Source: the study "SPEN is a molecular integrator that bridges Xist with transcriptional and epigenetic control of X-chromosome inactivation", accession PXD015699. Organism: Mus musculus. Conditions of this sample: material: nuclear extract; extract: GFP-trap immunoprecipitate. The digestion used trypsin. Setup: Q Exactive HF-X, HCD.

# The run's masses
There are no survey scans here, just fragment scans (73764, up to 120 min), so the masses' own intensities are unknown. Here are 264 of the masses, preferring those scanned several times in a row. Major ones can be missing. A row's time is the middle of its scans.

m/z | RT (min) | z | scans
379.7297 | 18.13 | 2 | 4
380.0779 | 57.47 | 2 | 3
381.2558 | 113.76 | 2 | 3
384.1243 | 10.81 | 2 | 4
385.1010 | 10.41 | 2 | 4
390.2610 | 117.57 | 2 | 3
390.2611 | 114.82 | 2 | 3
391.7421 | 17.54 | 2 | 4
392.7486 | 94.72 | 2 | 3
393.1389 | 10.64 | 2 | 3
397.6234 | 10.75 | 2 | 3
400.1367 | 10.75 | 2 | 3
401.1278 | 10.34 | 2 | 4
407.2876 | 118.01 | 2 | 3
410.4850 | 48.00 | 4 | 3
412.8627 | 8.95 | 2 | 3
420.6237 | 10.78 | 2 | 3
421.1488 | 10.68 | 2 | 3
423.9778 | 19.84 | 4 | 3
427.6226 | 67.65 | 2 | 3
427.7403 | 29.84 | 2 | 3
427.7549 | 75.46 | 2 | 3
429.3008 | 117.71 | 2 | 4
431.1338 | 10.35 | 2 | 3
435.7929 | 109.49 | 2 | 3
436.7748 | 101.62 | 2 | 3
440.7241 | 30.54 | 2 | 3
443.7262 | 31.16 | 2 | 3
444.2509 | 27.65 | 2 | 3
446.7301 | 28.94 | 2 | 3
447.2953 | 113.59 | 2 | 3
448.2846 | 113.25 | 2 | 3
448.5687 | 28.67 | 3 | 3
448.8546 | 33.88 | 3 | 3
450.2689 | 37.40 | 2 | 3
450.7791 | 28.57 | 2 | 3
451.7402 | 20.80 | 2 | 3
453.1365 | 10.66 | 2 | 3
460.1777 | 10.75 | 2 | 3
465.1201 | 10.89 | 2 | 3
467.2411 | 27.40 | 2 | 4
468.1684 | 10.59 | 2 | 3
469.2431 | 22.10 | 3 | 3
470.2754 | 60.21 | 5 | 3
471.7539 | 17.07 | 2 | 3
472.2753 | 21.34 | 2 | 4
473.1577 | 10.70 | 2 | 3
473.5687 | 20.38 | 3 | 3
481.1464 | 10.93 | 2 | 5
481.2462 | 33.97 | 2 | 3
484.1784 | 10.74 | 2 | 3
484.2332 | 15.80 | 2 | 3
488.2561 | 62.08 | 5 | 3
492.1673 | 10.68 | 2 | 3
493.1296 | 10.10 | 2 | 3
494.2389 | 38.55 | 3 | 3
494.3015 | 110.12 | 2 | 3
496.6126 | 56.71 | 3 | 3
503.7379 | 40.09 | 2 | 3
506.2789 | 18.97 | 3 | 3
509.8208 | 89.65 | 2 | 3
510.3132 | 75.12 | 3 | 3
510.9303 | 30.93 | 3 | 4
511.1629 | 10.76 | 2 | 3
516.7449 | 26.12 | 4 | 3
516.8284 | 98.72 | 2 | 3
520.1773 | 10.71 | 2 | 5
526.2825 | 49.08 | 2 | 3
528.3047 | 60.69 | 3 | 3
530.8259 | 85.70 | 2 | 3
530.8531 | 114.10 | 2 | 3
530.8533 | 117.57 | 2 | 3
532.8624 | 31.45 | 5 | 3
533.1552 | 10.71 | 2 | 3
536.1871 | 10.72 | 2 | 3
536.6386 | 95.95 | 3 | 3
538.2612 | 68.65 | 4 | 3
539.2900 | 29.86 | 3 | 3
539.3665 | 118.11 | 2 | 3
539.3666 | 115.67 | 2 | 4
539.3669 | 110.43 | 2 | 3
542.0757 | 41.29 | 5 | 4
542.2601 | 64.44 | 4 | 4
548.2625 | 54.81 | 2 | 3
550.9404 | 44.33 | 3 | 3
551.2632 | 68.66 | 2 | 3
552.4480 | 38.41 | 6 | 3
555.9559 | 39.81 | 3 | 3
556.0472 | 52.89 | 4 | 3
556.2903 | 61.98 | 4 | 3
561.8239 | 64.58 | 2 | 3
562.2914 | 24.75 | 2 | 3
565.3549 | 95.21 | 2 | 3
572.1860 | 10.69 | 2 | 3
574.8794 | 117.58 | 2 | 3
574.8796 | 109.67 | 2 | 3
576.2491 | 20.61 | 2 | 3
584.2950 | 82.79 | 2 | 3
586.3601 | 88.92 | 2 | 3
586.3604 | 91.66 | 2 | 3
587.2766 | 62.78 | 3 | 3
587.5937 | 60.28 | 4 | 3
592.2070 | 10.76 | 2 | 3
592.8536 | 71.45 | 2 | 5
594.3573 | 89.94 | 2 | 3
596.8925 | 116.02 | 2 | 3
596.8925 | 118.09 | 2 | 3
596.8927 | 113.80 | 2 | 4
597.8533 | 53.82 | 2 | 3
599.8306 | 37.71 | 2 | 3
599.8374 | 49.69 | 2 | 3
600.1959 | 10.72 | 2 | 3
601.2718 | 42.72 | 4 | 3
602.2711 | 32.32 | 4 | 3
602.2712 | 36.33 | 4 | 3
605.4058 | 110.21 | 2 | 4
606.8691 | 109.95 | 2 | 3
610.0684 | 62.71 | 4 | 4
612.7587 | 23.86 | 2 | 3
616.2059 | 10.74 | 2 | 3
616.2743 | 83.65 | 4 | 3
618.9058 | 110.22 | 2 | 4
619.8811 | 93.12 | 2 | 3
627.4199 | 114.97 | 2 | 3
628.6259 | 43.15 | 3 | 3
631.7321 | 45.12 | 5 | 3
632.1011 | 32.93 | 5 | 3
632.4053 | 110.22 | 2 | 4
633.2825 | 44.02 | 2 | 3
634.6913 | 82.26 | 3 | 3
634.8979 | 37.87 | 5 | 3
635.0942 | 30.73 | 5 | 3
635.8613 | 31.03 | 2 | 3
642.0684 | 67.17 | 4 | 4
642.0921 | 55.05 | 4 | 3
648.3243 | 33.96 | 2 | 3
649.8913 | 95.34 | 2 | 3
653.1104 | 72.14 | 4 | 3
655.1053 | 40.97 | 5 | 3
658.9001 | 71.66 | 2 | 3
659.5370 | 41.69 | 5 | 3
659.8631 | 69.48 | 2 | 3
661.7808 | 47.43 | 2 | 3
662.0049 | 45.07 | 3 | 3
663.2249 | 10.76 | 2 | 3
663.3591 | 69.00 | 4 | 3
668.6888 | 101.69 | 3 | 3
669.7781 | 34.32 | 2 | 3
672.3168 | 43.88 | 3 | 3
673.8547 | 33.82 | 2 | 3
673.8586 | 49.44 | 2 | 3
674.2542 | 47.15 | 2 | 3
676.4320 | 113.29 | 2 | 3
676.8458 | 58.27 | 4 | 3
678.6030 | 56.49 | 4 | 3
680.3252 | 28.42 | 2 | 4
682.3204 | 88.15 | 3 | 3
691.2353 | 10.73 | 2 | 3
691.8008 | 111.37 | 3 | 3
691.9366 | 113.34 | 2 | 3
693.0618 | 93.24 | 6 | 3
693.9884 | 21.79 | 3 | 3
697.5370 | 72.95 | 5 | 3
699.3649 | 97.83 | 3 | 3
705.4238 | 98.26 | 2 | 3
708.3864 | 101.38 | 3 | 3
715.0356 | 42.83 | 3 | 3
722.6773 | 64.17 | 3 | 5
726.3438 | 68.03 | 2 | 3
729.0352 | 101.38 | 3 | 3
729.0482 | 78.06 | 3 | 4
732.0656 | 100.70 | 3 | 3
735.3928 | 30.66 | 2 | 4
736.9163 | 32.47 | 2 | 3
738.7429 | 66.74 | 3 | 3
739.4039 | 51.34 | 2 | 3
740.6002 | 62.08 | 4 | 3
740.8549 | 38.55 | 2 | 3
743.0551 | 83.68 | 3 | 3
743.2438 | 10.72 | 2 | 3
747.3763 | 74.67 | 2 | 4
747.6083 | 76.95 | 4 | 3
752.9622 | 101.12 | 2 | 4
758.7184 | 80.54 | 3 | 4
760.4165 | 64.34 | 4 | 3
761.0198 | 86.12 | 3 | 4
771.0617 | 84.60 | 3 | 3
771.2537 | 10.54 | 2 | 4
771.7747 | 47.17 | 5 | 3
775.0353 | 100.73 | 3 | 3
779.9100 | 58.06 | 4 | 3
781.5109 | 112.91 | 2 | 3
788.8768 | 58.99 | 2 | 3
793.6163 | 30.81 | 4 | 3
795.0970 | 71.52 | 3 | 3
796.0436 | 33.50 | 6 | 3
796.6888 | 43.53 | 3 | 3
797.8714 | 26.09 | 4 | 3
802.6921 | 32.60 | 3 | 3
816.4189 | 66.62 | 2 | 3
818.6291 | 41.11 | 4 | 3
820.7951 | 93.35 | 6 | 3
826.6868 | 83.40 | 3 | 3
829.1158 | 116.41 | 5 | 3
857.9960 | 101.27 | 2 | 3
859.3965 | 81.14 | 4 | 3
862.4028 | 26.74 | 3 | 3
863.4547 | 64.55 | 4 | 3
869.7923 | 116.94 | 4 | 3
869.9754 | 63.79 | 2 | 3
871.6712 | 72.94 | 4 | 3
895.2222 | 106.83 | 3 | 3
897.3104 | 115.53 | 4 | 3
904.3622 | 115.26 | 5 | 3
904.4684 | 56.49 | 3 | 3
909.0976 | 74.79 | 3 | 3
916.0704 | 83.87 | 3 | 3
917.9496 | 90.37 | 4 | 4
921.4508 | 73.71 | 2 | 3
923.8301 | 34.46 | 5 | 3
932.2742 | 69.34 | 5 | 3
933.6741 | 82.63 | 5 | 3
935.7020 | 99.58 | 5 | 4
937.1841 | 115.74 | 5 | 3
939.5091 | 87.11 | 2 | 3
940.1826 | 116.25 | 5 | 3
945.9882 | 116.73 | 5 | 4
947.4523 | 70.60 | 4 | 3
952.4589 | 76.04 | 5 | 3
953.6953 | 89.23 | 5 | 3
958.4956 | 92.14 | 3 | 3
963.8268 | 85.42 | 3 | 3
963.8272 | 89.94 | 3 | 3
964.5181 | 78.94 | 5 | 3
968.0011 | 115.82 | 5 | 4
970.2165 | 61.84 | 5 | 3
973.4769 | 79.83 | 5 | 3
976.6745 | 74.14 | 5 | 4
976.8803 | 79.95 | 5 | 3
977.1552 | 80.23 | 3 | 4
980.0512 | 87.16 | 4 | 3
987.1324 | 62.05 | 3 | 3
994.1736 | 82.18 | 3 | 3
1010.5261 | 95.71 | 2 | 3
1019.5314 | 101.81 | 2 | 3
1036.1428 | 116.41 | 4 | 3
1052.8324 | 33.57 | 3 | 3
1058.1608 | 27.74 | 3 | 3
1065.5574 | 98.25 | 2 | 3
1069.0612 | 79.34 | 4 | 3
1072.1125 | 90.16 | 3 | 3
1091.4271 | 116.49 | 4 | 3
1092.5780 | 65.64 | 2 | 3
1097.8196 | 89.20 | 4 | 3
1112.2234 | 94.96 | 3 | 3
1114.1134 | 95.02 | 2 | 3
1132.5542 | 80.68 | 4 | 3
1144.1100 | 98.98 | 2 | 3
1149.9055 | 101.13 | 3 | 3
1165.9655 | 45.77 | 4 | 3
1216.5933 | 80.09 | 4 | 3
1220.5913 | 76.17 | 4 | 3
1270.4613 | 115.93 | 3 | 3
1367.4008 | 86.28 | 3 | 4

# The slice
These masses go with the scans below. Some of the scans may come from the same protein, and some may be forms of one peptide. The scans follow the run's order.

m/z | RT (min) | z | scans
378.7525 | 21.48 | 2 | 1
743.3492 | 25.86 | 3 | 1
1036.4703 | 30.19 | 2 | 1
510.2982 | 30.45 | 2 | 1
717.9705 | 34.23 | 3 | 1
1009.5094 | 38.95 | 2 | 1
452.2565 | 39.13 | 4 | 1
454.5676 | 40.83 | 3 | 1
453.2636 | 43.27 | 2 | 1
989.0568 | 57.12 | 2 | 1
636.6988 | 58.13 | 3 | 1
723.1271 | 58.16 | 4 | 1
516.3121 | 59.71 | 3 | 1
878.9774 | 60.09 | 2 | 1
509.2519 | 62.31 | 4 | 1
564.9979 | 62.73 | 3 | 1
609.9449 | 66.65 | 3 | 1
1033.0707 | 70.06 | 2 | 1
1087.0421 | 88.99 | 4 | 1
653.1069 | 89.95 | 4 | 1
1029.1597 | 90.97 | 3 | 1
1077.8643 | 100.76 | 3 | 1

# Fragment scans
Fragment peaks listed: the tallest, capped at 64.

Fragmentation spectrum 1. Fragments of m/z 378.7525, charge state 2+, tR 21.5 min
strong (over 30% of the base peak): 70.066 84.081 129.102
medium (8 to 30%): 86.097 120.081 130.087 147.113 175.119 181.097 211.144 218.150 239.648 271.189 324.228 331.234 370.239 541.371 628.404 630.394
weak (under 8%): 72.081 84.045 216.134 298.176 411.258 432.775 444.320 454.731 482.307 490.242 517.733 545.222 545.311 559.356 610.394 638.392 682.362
Peaks accounted for: 147.113 y1 +K; 218.150 y2 +A; 331.234 y3 +L; 444.320 y4 +L; 541.371 y5 +P; 271.189 y5++; 628.404 y6 +S; 216.134 b2 +KS; 610.394 b6; 129.102 y1-H2O; 130.087 y1-NH3; 370.239 precursor-NH3++; 298.176 internal-SPL; 324.228 internal-PLL; 411.258 internal-SPLL; 70.066 imm. P; 84.081 imm. K-NH3; 86.097 imm. L/I
Shortlist: {"KSPLLAK": 0.99}

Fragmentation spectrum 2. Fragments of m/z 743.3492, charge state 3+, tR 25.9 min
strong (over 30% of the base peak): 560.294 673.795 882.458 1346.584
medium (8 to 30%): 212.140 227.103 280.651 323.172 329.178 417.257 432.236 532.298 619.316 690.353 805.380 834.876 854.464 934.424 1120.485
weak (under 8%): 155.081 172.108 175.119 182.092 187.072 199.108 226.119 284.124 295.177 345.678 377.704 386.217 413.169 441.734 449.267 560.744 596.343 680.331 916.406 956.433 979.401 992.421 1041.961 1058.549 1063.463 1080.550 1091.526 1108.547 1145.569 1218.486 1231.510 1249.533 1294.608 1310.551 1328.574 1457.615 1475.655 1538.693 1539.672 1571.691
Peaks accounted for: 417.257 y4; 619.316 y6 +SD; 690.353 y7 +A; 345.678 y7++; 805.380 y8 +D; 934.424 y9 +E; 1063.463 y10 +E; 1120.485 y11 +G; 560.744 y11++; 1249.533 y12 +E; 1346.584 y13 +P; 673.795 y13++; 1571.691 y15 +PQ; 834.876 y16++ +P; 432.236 b3 +RFQ; 560.294 b4 +Q; 280.651 b4++; 329.178 b5++ +P; 377.704 b6++ +P; 882.458 b7 +Q; 441.734 b7++; 1108.547 b9 +PE; 1294.608 b11 +GE; 1538.693 b13 +ED; 172.108 y3-NH3++; 916.406 y9-H2O; 1231.510 y12-H2O; 1328.574 y13-H2O; 1457.615 y14-NH3; 1091.526 b9-NH3; 532.298 a4; 854.464 a7; 187.072 internal-EG; 199.108 internal-PE-CO; 226.119 internal-QP; 227.103 internal-PE; 284.124 internal-PEG; 323.172 internal-QPP; 413.169 internal-PEGE
Shortlist: {"RFQQPPQPEGEEDASDGGRK": 0.99}

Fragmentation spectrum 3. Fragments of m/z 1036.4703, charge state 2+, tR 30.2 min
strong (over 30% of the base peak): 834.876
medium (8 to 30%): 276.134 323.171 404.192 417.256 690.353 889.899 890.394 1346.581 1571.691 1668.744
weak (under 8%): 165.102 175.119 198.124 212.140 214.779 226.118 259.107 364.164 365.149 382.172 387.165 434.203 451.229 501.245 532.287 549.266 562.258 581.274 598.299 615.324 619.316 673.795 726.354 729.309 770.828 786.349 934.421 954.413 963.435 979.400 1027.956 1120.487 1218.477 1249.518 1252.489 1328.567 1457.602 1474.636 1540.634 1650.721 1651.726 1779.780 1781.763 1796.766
Against scan 2, the neutral mass is about 156.10 Da lighter. Shared peaks include scan 2's y7, y9, y11, y12, y13, y13++, y15 and y16++. Shifted by that mass: scan 2's b3 to 276.134 (b2 here), b4 to 404.192 (b3 here), b7 to 726.354 (b6 here).
Peaks accounted for: 417.256 y4; 532.287 y5 +D; 619.316 y6 +S; 690.353 y7 +A; 934.421 y9 +ED; 1120.487 y11 +GE; 1249.518 y12 +E; 1346.581 y13 +P; 673.795 y13++; 1474.636 y14 +Q; 1571.691 y15 +P; 786.349 y15++; 1668.744 y16 +P; 834.876 y16++; 276.134 b2 +FQ; 404.192 b3 +Q; 501.245 b4 +P; 598.299 b5 +P; 726.354 b6 +Q; 1328.567 y13-H2O; 1457.602 y14-NH3; 729.309 y14-NH3++; 1650.721 y16-H2O; 1651.726 y16-NH3; 1779.780 y17-NH3; 889.899 y17-H2O++; 890.394 y17-NH3++; 259.107 b2-NH3; 387.165 b3-NH3; 581.274 b5-NH3; 954.413 b18-H2O++; 1027.956 precursor-NH3++; 198.124 internal-QP-CO; 226.118 internal-QP; 323.171 internal-QPP; 451.229 internal-QQPP; 549.266 internal-PPQPE
Shortlist: {"FQQPPQPEGEEDASDGGRK": 0.99}

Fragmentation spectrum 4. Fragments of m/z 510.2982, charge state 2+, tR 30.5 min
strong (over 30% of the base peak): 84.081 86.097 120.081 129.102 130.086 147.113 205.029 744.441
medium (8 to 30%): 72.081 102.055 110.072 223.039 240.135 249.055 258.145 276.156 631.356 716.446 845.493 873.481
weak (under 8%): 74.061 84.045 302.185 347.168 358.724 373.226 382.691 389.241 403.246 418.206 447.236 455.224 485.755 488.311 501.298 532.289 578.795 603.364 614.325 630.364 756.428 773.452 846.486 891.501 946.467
Peaks accounted for: 147.113 y1 +K; 276.156 y2 +E; 389.241 y3 +L; 488.311 y4 +V; 773.452 y6 +RE; 403.246 b3 +FVR; 532.289 b4 +E; 631.356 b5 +V; 744.441 b6 +L; 873.481 b7 +E; 129.102 y1-H2O; 130.086 y1-NH3; 258.145 y2-H2O; 756.428 y6-NH3; 614.325 b5-NH3; 603.364 a5; 716.446 a6; 845.493 a7; 501.298 precursor-H2O++; 72.081 imm. V; 84.045 imm. E-H2O; 84.081 imm. K-NH3; 86.097 imm. L/I; 102.055 imm. E; 120.081 imm. F
Shortlist: {"FVREVLEK": 0.99}

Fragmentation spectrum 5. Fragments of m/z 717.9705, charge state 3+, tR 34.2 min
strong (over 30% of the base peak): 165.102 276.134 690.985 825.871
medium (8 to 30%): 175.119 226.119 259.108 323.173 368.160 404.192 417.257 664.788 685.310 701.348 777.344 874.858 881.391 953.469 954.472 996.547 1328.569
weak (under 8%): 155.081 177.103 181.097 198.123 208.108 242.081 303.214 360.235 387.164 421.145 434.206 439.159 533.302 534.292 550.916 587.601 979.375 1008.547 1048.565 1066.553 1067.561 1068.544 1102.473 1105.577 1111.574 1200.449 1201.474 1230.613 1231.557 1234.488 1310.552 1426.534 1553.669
Against scan 3, the neutral mass is about 79.96 Da heavier. Shared peaks include that scan's b2, b3 and y4. Moved by the same mass, divided by the ion's charge: that scan's y11 to 1200.449, y13 to 1426.534, y16++ to 874.858.
Peaks accounted for: 303.214 y2 +RK; 360.235 y3 +G; 417.257 y4 +G; 1200.449 y11; 1426.534 y13 +PE; 874.858 y16++ +PPQ; 276.134 b2 +FQ; 404.192 b3 +Q; 1102.473 y11-H3PO4; 1328.569 y13-H3PO4; 664.788 y13-H3PO4++; 1553.669 y15-H3PO4; 777.344 y15-H3PO4++; 825.871 y16-H3PO4++; 259.108 b2-NH3; 387.164 b3-NH3; 685.310 precursor-H3PO4+++; 198.123 internal-QP-CO; 226.119 internal-QP; 323.173 internal-QPP
Shortlist: {"FQQPPQPEGEEDAS(ph)DGGRK": 0.80, "anything else": 0.20}

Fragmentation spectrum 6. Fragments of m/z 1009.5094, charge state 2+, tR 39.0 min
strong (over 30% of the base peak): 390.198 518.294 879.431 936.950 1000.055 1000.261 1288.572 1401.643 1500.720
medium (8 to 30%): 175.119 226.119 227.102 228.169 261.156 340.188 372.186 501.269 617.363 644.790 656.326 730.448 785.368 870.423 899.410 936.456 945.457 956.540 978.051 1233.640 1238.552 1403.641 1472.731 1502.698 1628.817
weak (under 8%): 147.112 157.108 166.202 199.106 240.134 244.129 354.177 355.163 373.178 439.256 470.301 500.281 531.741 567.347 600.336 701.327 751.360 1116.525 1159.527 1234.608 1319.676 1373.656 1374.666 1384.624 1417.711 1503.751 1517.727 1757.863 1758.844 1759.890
Peaks accounted for: 147.112 y1 +K; 261.156 y2 +N; 390.198 y3 +E; 518.294 y4 +K; 617.363 y5 +V; 730.448 y6 +I; 956.540 y8 +PE; 1233.640 y11 +GGY; 656.326 b6; 785.368 b7 +E; 899.410 b9 +GG; 531.741 b10++ +Y; 1159.527 b11 +P; 1288.572 b12 +E; 644.790 b12++; 1401.643 b13 +I; 701.327 b13++; 1500.720 b14 +V; 1628.817 b15 +K; 1757.863 b16 +E; 879.431 b16++; 936.456 b17++ +N; 244.129 y2-NH3; 372.186 y3-H2O; 500.281 y4-H2O; 501.269 y4-NH3; 600.336 y5-NH3; 1384.624 b13-NH3; 870.423 b16-H2O++; 1373.656 a13; 1472.731 a14; 199.106 internal-PE-CO; 227.102 internal-PE; 228.169 internal-VK; 340.188 internal-PEI; 439.256 internal-PEIV; 470.301 internal-EIVK; 567.347 internal-PEIVK; 936.950 b17++ isotope; 1374.666 a13 isotope
Shortlist: {"RGQAGWEGGYPEIVKENK": 0.99}

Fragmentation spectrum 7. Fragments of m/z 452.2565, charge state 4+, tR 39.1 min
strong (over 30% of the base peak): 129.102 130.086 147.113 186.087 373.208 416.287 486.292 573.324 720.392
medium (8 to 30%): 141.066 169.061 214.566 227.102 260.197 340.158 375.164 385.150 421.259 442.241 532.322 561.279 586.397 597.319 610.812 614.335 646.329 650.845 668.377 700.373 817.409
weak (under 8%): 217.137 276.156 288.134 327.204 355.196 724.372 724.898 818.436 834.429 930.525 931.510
Peaks accounted for: 147.113 y1 +K; 260.197 y2 +I; 416.287 y4 +GV; 586.397 y6 +AV; 561.279 b9++; 610.812 b10++ +V; 646.329 b11++ +A; 724.372 b13++ +VG; 129.102 y1-H2O; 130.086 y1-NH3; 327.204 internal-VAVG; 442.241 internal-AVRD
Shortlist: {"FAVRDM(ox)RQTVAVGVIK": 0.90}

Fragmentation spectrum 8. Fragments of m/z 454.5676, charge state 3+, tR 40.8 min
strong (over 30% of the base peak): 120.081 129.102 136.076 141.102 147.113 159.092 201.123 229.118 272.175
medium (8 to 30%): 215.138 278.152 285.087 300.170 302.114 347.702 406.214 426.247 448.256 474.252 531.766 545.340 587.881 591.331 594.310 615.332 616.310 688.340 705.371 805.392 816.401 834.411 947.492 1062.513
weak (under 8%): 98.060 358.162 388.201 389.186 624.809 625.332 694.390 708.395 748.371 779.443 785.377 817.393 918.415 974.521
Peaks accounted for: 147.113 y1 +K; 278.152 y2 +M; 406.214 y3 +Q; 591.331 y5 +GK; 705.371 y6 +N; 834.411 y7 +E; 947.492 y8 +L; 474.252 y8++; 1062.513 y9 +D; 531.766 y9++; 624.809 y10++ +W; 300.170 b2 +LW; 129.102 y1-H2O; 388.201 y3-H2O; 389.186 y3-NH3; 688.340 y6-NH3; 816.401 y7-H2O; 817.393 y7-NH3; 272.175 a2; 358.162 internal-DLE; 159.092 imm. W
Shortlist: {"LWDLENGKQMK": 0.99}

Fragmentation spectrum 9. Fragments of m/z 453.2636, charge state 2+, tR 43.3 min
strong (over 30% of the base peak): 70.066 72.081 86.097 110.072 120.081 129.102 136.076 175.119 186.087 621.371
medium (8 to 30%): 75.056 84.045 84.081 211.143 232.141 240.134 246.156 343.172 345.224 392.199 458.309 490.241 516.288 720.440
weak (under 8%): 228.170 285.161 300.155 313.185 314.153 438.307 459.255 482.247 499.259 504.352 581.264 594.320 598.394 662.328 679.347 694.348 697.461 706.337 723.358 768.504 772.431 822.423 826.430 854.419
Peaks accounted for: 175.119 y1 +R; 232.141 y2 +G; 345.224 y3 +L; 458.309 y4 +I; 621.371 y5 +Y; 720.440 y6 +V; 186.087 b2 +GQ; 72.081 imm. V; 84.045 imm. Q-NH3; 86.097 imm. L/I; 136.076 imm. Y
Shortlist: {"GQVYILGR": 0.99}
Apparently also in the isolation window: VKGVTIVKPIVYGNVAR, charge 4, m/z 454.03; its peaks: 228.170 b2; 246.156 y2; 516.288 y5; 598.394 b6; 679.347 y6; 697.461 b7

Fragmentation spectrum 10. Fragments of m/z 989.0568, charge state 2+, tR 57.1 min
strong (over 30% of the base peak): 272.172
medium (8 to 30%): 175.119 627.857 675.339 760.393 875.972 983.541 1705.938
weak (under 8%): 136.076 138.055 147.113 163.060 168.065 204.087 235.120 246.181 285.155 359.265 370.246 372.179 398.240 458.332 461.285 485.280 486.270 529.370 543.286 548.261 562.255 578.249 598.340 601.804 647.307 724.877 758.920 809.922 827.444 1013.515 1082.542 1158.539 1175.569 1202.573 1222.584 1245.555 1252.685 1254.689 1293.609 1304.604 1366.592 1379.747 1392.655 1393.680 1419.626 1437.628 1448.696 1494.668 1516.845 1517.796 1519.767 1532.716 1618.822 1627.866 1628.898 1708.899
Peaks accounted for: 147.113 y1 +K; 246.181 y2 +V; 359.265 y3 +L; 458.332 y4 +V; 529.370 y5 +A; 1379.747 y13; 758.920 y14++ +H; 827.444 y15++ +H; 875.972 y16++ +P; 461.285 b4; 598.340 b5 +H; 601.804 b11++; 675.339 b12++ +F; 724.877 b13++ +V; 1519.767 b14 +A; 760.393 b14++; 1618.822 b15 +V; 809.922 b15++; 372.179 internal-PHH
Shortlist: {"ILPHHQNTGGFFVAVLVK": 0.99}

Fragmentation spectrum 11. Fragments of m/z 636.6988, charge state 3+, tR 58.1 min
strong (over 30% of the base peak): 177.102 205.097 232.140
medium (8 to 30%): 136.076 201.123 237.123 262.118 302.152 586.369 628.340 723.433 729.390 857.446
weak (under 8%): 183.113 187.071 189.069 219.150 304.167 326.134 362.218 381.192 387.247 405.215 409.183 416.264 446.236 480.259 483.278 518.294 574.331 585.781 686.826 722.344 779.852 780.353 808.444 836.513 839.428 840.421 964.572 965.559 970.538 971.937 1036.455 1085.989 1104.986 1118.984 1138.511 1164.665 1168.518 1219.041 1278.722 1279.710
Peaks accounted for: 416.264 y3 +QLR; 586.369 y5 +GL; 723.433 y6 +H; 362.218 y6++; 836.513 y7 +L; 964.572 y8 +Q; 1278.722 y11 +NSL; 574.331 y10-NH3++
Shortlist: {"KWTTLNSLQLHGLQLR": 0.90}
Apparently also in the isolation window: MGLIQTPDQLR, charge 2, m/z 636.34; its peaks: 189.069 b2; 302.152 b3; 628.340 y5; 729.390 y6; 857.446 y7; 970.538 y8

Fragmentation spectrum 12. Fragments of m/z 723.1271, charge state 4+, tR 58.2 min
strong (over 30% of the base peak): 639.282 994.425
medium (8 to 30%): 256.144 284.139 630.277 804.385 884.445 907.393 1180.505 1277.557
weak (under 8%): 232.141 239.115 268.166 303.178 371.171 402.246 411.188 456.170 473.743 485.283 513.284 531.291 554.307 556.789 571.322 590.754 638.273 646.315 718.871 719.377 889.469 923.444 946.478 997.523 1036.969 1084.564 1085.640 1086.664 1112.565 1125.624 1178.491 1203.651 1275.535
Peaks accounted for: 554.307 y4; 884.445 y7 +QAM; 997.523 y8 +L; 1125.624 y9 +K; 889.469 y15++; 239.115 b2 +HT; 1112.565 b9; 556.789 b9++; 718.871 precursor-NH3++++
Shortlist: {"HTQIRPTMFPPTDLEKLQAMHLER": 0.90}

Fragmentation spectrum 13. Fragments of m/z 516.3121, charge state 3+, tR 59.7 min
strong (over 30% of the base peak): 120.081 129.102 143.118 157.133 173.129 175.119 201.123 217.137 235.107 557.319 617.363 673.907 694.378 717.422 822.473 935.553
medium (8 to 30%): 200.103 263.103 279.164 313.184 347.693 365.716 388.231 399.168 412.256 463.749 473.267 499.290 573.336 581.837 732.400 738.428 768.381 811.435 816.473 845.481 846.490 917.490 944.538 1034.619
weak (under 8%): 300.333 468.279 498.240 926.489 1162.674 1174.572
Peaks accounted for: 175.119 y1 +R; 557.319 y4 +PWV; 279.164 y4++; 694.378 y5 +H; 347.693 y5++; 822.473 y6 +K; 935.553 y7 +L; 468.279 y7++; 1034.619 y8 +V; 1162.674 y9 +Q; 617.363 y10++ +A; 673.907 y11++ +L; 717.422 y12++ +S; 201.123 b2 +LS; 573.336 y9-NH3++; 173.129 a2; 200.103 internal-AQ; 313.184 internal-LAQ; 412.256 internal-LAQV
Shortlist: {"LSLAQVLKHPWVR": 0.99}

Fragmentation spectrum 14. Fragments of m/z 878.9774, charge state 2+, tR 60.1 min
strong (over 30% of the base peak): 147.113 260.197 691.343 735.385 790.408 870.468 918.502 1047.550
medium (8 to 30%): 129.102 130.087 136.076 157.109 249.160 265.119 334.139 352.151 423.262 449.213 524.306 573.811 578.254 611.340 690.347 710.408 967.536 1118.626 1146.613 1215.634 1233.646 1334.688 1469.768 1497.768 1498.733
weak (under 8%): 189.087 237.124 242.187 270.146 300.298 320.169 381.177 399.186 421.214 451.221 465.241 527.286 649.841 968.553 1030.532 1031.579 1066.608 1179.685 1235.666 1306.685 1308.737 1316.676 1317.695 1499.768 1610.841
Peaks accounted for: 147.113 y1 +K; 260.197 y2 +I; 423.262 y3 +Y; 524.306 y4 +T; 611.340 y5 +S; 710.408 y6 +V; 967.536 y8 +KE; 1066.608 y9 +V; 1179.685 y10 +I; 1308.737 y11 +E; 320.169 b2 +RY; 449.213 b3 +E; 578.254 b4 +E; 691.343 b5 +I; 790.408 b6 +V; 918.502 b7 +K; 1047.550 b8 +E; 1146.613 b9 +V; 573.811 b9++; 1233.646 b10 +S; 1334.688 b11 +T; 1497.768 b12 +Y; 1610.841 b13 +I; 129.102 y1-H2O; 130.087 y1-NH3; 242.187 y2-H2O; 1215.634 b10-H2O; 1316.676 b11-H2O; 421.214 a3; 1118.626 a9; 1469.768 a12; 870.468 precursor-NH3++; 189.087 internal-ST; 237.124 internal-TY-CO; 265.119 internal-TY; 334.139 internal-STY-H2O; 352.151 internal-STY; 451.221 internal-VSTY; 136.076 imm. Y
Shortlist: {"RYEEIVKEVSTYIK": 0.99}

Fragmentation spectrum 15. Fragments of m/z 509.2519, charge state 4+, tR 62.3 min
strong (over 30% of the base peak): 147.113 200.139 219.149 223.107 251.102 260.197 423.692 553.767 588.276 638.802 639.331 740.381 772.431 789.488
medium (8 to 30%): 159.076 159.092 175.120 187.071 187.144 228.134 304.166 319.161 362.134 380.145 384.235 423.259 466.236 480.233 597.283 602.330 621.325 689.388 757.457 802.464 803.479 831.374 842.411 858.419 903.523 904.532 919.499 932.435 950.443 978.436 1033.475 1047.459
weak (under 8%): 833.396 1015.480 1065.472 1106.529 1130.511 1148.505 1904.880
Peaks accounted for: 147.113 y1 +K; 260.197 y2 +L; 423.259 y3 +Y; 639.331 y5 +ES; 740.381 y6 +T; 423.692 b7++; 480.233 b8++ +I; 1106.529 b9 +F; 553.767 b9++; 597.283 b10++ +S; 621.325 y5-H2O; 588.276 b10-H2O++; 638.802 b11-H2O++; 159.076 internal-DA-CO; 187.071 internal-DA; 223.107 internal-SY-CO; 251.102 internal-SY; 362.134 internal-ESY-H2O; 380.145 internal-ESY
Shortlist: {"KDAEMDRIFSTTESYLK": 0.99}

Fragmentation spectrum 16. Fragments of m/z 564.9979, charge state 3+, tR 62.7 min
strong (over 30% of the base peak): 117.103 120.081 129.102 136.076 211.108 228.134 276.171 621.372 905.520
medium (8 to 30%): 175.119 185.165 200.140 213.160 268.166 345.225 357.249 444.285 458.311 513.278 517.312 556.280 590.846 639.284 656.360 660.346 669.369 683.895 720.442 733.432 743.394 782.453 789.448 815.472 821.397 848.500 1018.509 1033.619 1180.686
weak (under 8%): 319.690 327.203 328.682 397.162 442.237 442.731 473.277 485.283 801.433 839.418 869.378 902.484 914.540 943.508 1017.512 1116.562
Against scan 9, the neutral mass is about 787.46 Da heavier. The peaks in common include scan 9's y1, y3, y4, y5 and y6.
Peaks accounted for: 175.119 y1 +R; 345.225 y3 +LG; 458.311 y4 +I; 621.372 y5 +Y; 720.442 y6 +V; 848.500 y7 +Q; 905.520 y8 +G; 1033.619 y9 +K; 517.312 y9++; 1180.686 y10 +F; 590.846 y10++; 683.895 y12++ +SV; 733.432 y13++ +V; 228.134 b2 +VQ; 327.203 b3 +V; 211.108 b2-NH3; 200.140 a2; 276.171 internal-FK; 120.081 imm. F; 136.076 imm. Y
Shortlist: {"VQVSVFKGQVYILGR": 0.99}

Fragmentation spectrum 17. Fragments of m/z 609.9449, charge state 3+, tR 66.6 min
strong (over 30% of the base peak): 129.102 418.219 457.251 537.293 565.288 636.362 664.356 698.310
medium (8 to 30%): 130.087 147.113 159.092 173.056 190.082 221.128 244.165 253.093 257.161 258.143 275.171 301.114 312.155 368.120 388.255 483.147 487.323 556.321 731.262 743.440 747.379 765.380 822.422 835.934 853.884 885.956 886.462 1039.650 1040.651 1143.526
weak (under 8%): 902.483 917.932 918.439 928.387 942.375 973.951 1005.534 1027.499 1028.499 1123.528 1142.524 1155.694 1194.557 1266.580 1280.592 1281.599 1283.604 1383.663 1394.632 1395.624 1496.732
Peaks accounted for: 457.251 y4; 556.321 y5 +V; 822.422 y7 +HE; 1123.528 y9 +DW; 1194.557 y10 +A; 173.056 b2 +DG; 301.114 b3 +Q; 159.092 imm. W
Shortlist: {"DGQWFADWHEVPQGR": 0.90}

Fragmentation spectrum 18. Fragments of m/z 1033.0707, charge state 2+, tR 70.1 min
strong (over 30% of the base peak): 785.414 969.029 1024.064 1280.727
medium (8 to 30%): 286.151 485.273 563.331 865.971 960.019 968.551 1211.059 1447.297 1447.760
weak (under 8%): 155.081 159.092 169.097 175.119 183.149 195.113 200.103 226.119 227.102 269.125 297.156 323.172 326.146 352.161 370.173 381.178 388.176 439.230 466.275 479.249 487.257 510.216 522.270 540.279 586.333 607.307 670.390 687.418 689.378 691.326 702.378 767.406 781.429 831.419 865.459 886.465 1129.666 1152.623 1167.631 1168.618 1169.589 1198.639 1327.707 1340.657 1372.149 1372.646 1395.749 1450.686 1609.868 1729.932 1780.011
Peaks accounted for: 1167.631 y9; 1280.727 y10 +I; 1395.749 y11 +D; 1609.868 y13 +TI; 1780.011 y15 +GI; 968.551 y16++ +R; 286.151 b2 +ER; 670.390 b6; 785.414 b7 +D; 865.971 b14++; 960.019 b16++ +TS; 689.378 y11-H2O++; 269.125 b2-NH3; 326.146 b3-NH3; 439.230 b4-NH3; 540.279 b5-NH3; 767.406 b7-H2O; 1024.064 precursor-H2O++; 159.092 imm. W
Shortlist: {"ERGITIDISLWK(me3)FETSK": 0.80, "anything else": 0.20}

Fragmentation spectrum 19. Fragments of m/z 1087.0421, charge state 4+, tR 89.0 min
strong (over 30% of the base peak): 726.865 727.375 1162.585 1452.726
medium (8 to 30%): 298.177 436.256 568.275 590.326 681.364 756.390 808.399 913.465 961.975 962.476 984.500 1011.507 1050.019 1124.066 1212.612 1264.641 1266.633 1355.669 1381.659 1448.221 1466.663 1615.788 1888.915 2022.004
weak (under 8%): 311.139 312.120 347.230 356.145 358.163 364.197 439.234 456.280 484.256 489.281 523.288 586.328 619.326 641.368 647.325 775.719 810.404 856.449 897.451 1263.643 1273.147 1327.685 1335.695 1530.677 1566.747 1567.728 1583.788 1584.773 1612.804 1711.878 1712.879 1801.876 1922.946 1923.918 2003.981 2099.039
Peaks accounted for: 489.281 y4; 590.326 y5 +T; 364.197 y6++ +H; 913.465 y7 +W; 984.500 y8 +A; 1355.669 y11 +EEL; 1452.726 y12 +P; 726.865 y12++; 1615.788 y13 +Y; 808.399 y13++; 1801.876 y14 +W; 1888.915 y15 +S; 2099.039 y17 +PL; 1050.019 y17++; 1162.585 y19++ +PQ; 311.139 b2 +YF; 439.234 b3 +K; 568.275 b4 +E; 681.364 b5 +L; 810.404 b6 +E; 1266.633 b10; 1381.659 b11 +D; 1566.747 b13 +GQ; 897.451 b15++ +KV; 1922.946 b16 +E; 961.975 b16++; 2022.004 b17 +V; 1011.507 b17++; 1124.066 b19++ +PQ; 2003.981 b17-H2O; 1263.643 b22-H2O++; 298.177 internal-PLS; 356.145 internal-PEE; 358.163 internal-LED; 436.256 internal-PQPL; 456.280 internal-KVEV; 484.256 internal-PLSW; 523.288 internal-PQPLS; 647.325 internal-PLSWY; 962.476 b16++ isotope
Shortlist: {"YFKELEDLEVDGQKVEVPQPLSWYPEELAWHTNLSR": 0.99}

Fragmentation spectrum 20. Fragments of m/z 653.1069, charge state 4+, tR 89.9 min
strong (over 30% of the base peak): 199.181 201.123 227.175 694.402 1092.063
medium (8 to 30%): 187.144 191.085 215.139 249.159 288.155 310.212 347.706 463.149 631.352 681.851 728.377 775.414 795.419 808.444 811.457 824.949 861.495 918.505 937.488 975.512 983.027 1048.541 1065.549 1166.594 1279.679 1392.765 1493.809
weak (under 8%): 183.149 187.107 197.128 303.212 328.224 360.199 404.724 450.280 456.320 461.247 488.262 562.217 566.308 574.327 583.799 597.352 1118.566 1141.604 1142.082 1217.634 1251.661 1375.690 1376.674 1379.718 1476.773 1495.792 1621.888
Peaks accounted for: 303.212 y2 +RK; 450.280 y3 +F; 597.352 y4 +F; 694.402 y5 +P; 347.706 y5++; 808.444 y6 +N; 404.724 y6++; 937.488 y7 +E; 1065.549 y8 +Q; 1166.594 y9 +T; 583.799 y9++; 1279.679 y10 +L; 1392.765 y11 +L; 1493.809 y12 +T; 1621.888 y13 +K; 811.457 y13++; 574.327 y14+++ +V; 918.505 y15++ +D; 983.027 y16++ +E; 1048.541 y17++ +M; 1092.063 y18++ +S; 728.377 y18+++; 1141.604 y19++ +V; 227.175 b2 +II; 328.224 b3 +T; 1217.634 b11; 1476.773 y12-NH3; 310.212 b3-H2O; 199.181 a2; 187.107 internal-VS; 187.144 internal-IT-CO; 197.128 internal-IT-H2O; 201.123 internal-TV; 215.139 internal-IT; 288.155 internal-TVS; 456.320 internal-KTLL; 463.149 internal-SMED
Shortlist: {"IITVSMEDVKTLLTQENPFFRK": 0.99}

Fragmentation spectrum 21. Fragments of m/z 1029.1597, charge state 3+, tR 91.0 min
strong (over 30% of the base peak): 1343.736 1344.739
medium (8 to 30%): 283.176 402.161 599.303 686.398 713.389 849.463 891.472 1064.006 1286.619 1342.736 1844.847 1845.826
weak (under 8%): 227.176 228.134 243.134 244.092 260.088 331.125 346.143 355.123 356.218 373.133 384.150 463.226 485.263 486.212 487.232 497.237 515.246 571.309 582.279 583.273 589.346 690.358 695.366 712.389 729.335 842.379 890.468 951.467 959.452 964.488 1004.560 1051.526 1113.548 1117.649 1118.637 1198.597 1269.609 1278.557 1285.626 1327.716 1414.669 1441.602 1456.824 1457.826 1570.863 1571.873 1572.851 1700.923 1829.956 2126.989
Peaks accounted for: 589.346 y5; 686.398 y6 +P; 849.463 y7 +Y; 964.488 y8 +D; 1051.526 y9 +S; 1198.597 y10 +F; 1285.626 y11 +S; 1414.669 y12 +E; 1844.847 y16; 2126.989 y19 +PGK; 1064.006 y19++; 1113.548 y20++ +V; 260.088 b3 +SGD; 331.125 b4 +A; 402.161 b5 +A; 515.246 b6 +I; 729.335 b8 +VD; 959.452 b10 +MV; 384.150 b5-H2O; 497.237 b6-H2O; 842.379 b9-H2O; 244.092 internal-GDA; 283.176 internal-PGK; 346.143 internal-VDM
Shortlist: {"SGDAAIVDMVPGKPMCVESFSDYPPLGRF": 0.90}

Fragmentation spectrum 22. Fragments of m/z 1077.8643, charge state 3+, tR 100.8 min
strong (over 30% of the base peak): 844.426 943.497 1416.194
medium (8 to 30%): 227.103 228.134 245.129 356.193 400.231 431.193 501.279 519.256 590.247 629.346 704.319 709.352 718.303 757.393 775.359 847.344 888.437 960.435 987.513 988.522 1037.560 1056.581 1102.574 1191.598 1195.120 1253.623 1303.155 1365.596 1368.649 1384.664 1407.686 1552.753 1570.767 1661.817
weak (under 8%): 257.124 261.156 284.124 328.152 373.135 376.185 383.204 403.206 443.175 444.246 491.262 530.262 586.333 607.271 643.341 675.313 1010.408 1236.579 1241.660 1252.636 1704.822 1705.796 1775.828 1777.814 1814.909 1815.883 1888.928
Peaks accounted for: 261.156 y2 +NK; 376.185 y3 +D; 704.319 y6 +NDV; 775.359 y7 +A; 888.437 y8 +I; 987.513 y9 +V; 1191.598 y11 +GF; 709.352 y13++ +PE; 1661.817 y15 +PF; 444.246 b4; 1253.623 b11; 1384.664 b12 +M; 1570.767 b14 +SV; 1552.753 b14-H2O; 284.124 internal-PEG; 431.193 internal-FPEG; 530.262 internal-PEGFV; 675.313 internal-PFPEGF; 988.522 y9 isotope
Shortlist: {"TTQLIEMLHADMSVPFPEGFVIANDVDNK": 0.90}
Apparently also in the isolation window: VQQYPFTEDQEIPETDWEVYLRETANAIVSQQTPQR, charge 4, m/z 1078.02; its peaks: 228.134 b2; 356.193 b3; 400.231 y3; 501.279 y4; 519.256 b4; 757.393 y6; 844.426 y7; 943.497 y8; 1056.581 y9; 1241.660 y11; 1365.596 b11

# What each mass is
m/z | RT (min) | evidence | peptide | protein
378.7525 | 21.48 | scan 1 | KSPLLAK | Nsun2
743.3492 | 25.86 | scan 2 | RFQQPPQPEGEEDASDGGRK | Nsun2
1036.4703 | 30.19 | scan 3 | FQQPPQPEGEEDASDGGRK | Nsun2
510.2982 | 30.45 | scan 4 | FVREVLEK | Ncbp1
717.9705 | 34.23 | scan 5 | FQQPPQPEGEEDAS(ph)DGGRK (uncertain) | Nsun2, if the peptide is right
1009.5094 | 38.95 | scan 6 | RGQAGWEGGYPEIVKENK | Nsun2
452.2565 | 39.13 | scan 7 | FAVRDM(ox)RQTVAVGVIK | Eef1a1 (or a close relative)
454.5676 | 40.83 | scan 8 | LWDLENGKQMK | Skic8
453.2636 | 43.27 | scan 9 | GQVYILGR | Ass1
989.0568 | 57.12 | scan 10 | ILPHHQNTGGFFVAVLVK | Nsun2
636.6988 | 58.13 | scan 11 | KWTTLNSLQLHGLQLR | Nsun2
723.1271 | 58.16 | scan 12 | HTQIRPTMFPPTDLEKLQAMHLER | Nsun2
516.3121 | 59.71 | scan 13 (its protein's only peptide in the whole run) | LSLAQVLKHPWVR | Aurkc (rests on one peptide)
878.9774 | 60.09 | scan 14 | RYEEIVKEVSTYIK | Eef1a1
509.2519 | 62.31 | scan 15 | KDAEMDRIFSTTESYLK | Ncbp1
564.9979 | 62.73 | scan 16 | VQVSVFKGQVYILGR | Ass1
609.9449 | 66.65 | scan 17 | DGQWFADWHEVPQGR | Nsun2
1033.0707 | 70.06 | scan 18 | ERGITIDISLWK(me3)FETSK (uncertain) | Eef1a1, if the peptide is right
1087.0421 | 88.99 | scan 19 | YFKELEDLEVDGQKVEVPQPLSWYPEELAWHTNLSR | Nsun2
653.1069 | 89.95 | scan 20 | IITVSMEDVKTLLTQENPFFRK | Nsun2
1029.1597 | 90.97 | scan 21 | SGDAAIVDMVPGKPMCVESFSDYPPLGRF | Eef1a1
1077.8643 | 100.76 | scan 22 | TTQLIEMLHADMSVPFPEGFVIANDVDNK | Nsun2

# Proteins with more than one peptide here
- Scans 1, 2, 3, 6, 10, 11, 12, 17, 19, 20 and 22: 11 peptides of RNA cytosine C(5)-methyltransferase NSUN2 (Nsun2, Q1HFZ0). These scans cover residues 9-46, 98-133, 138-144, 191-219, 286-301, 370-408, 412-429 and 618-639 of its 757 residues. Scan 5 may belong here too.
- Scans 4 and 15: 2 peptides of Nuclear cap-binding protein subunit 1 (Ncbp1, Q3UYV9). These scans cover residues 188-204 and 448-455 of its 790 residues.
- Scans 7, 14 and 21: 3 peptides of Elongation factor 1-alpha 1 (Eef1a1, P10126). These scans cover residues 166-179 and 396-439 of its 462 residues. 1 of the peptides could also come from a close relative. Scan 18 may belong here too.
- Scans 9 and 16: 2 peptides of Argininosuccinate synthase (Ass1, P16460). These scans cover residues 349-363 of its 412 residues.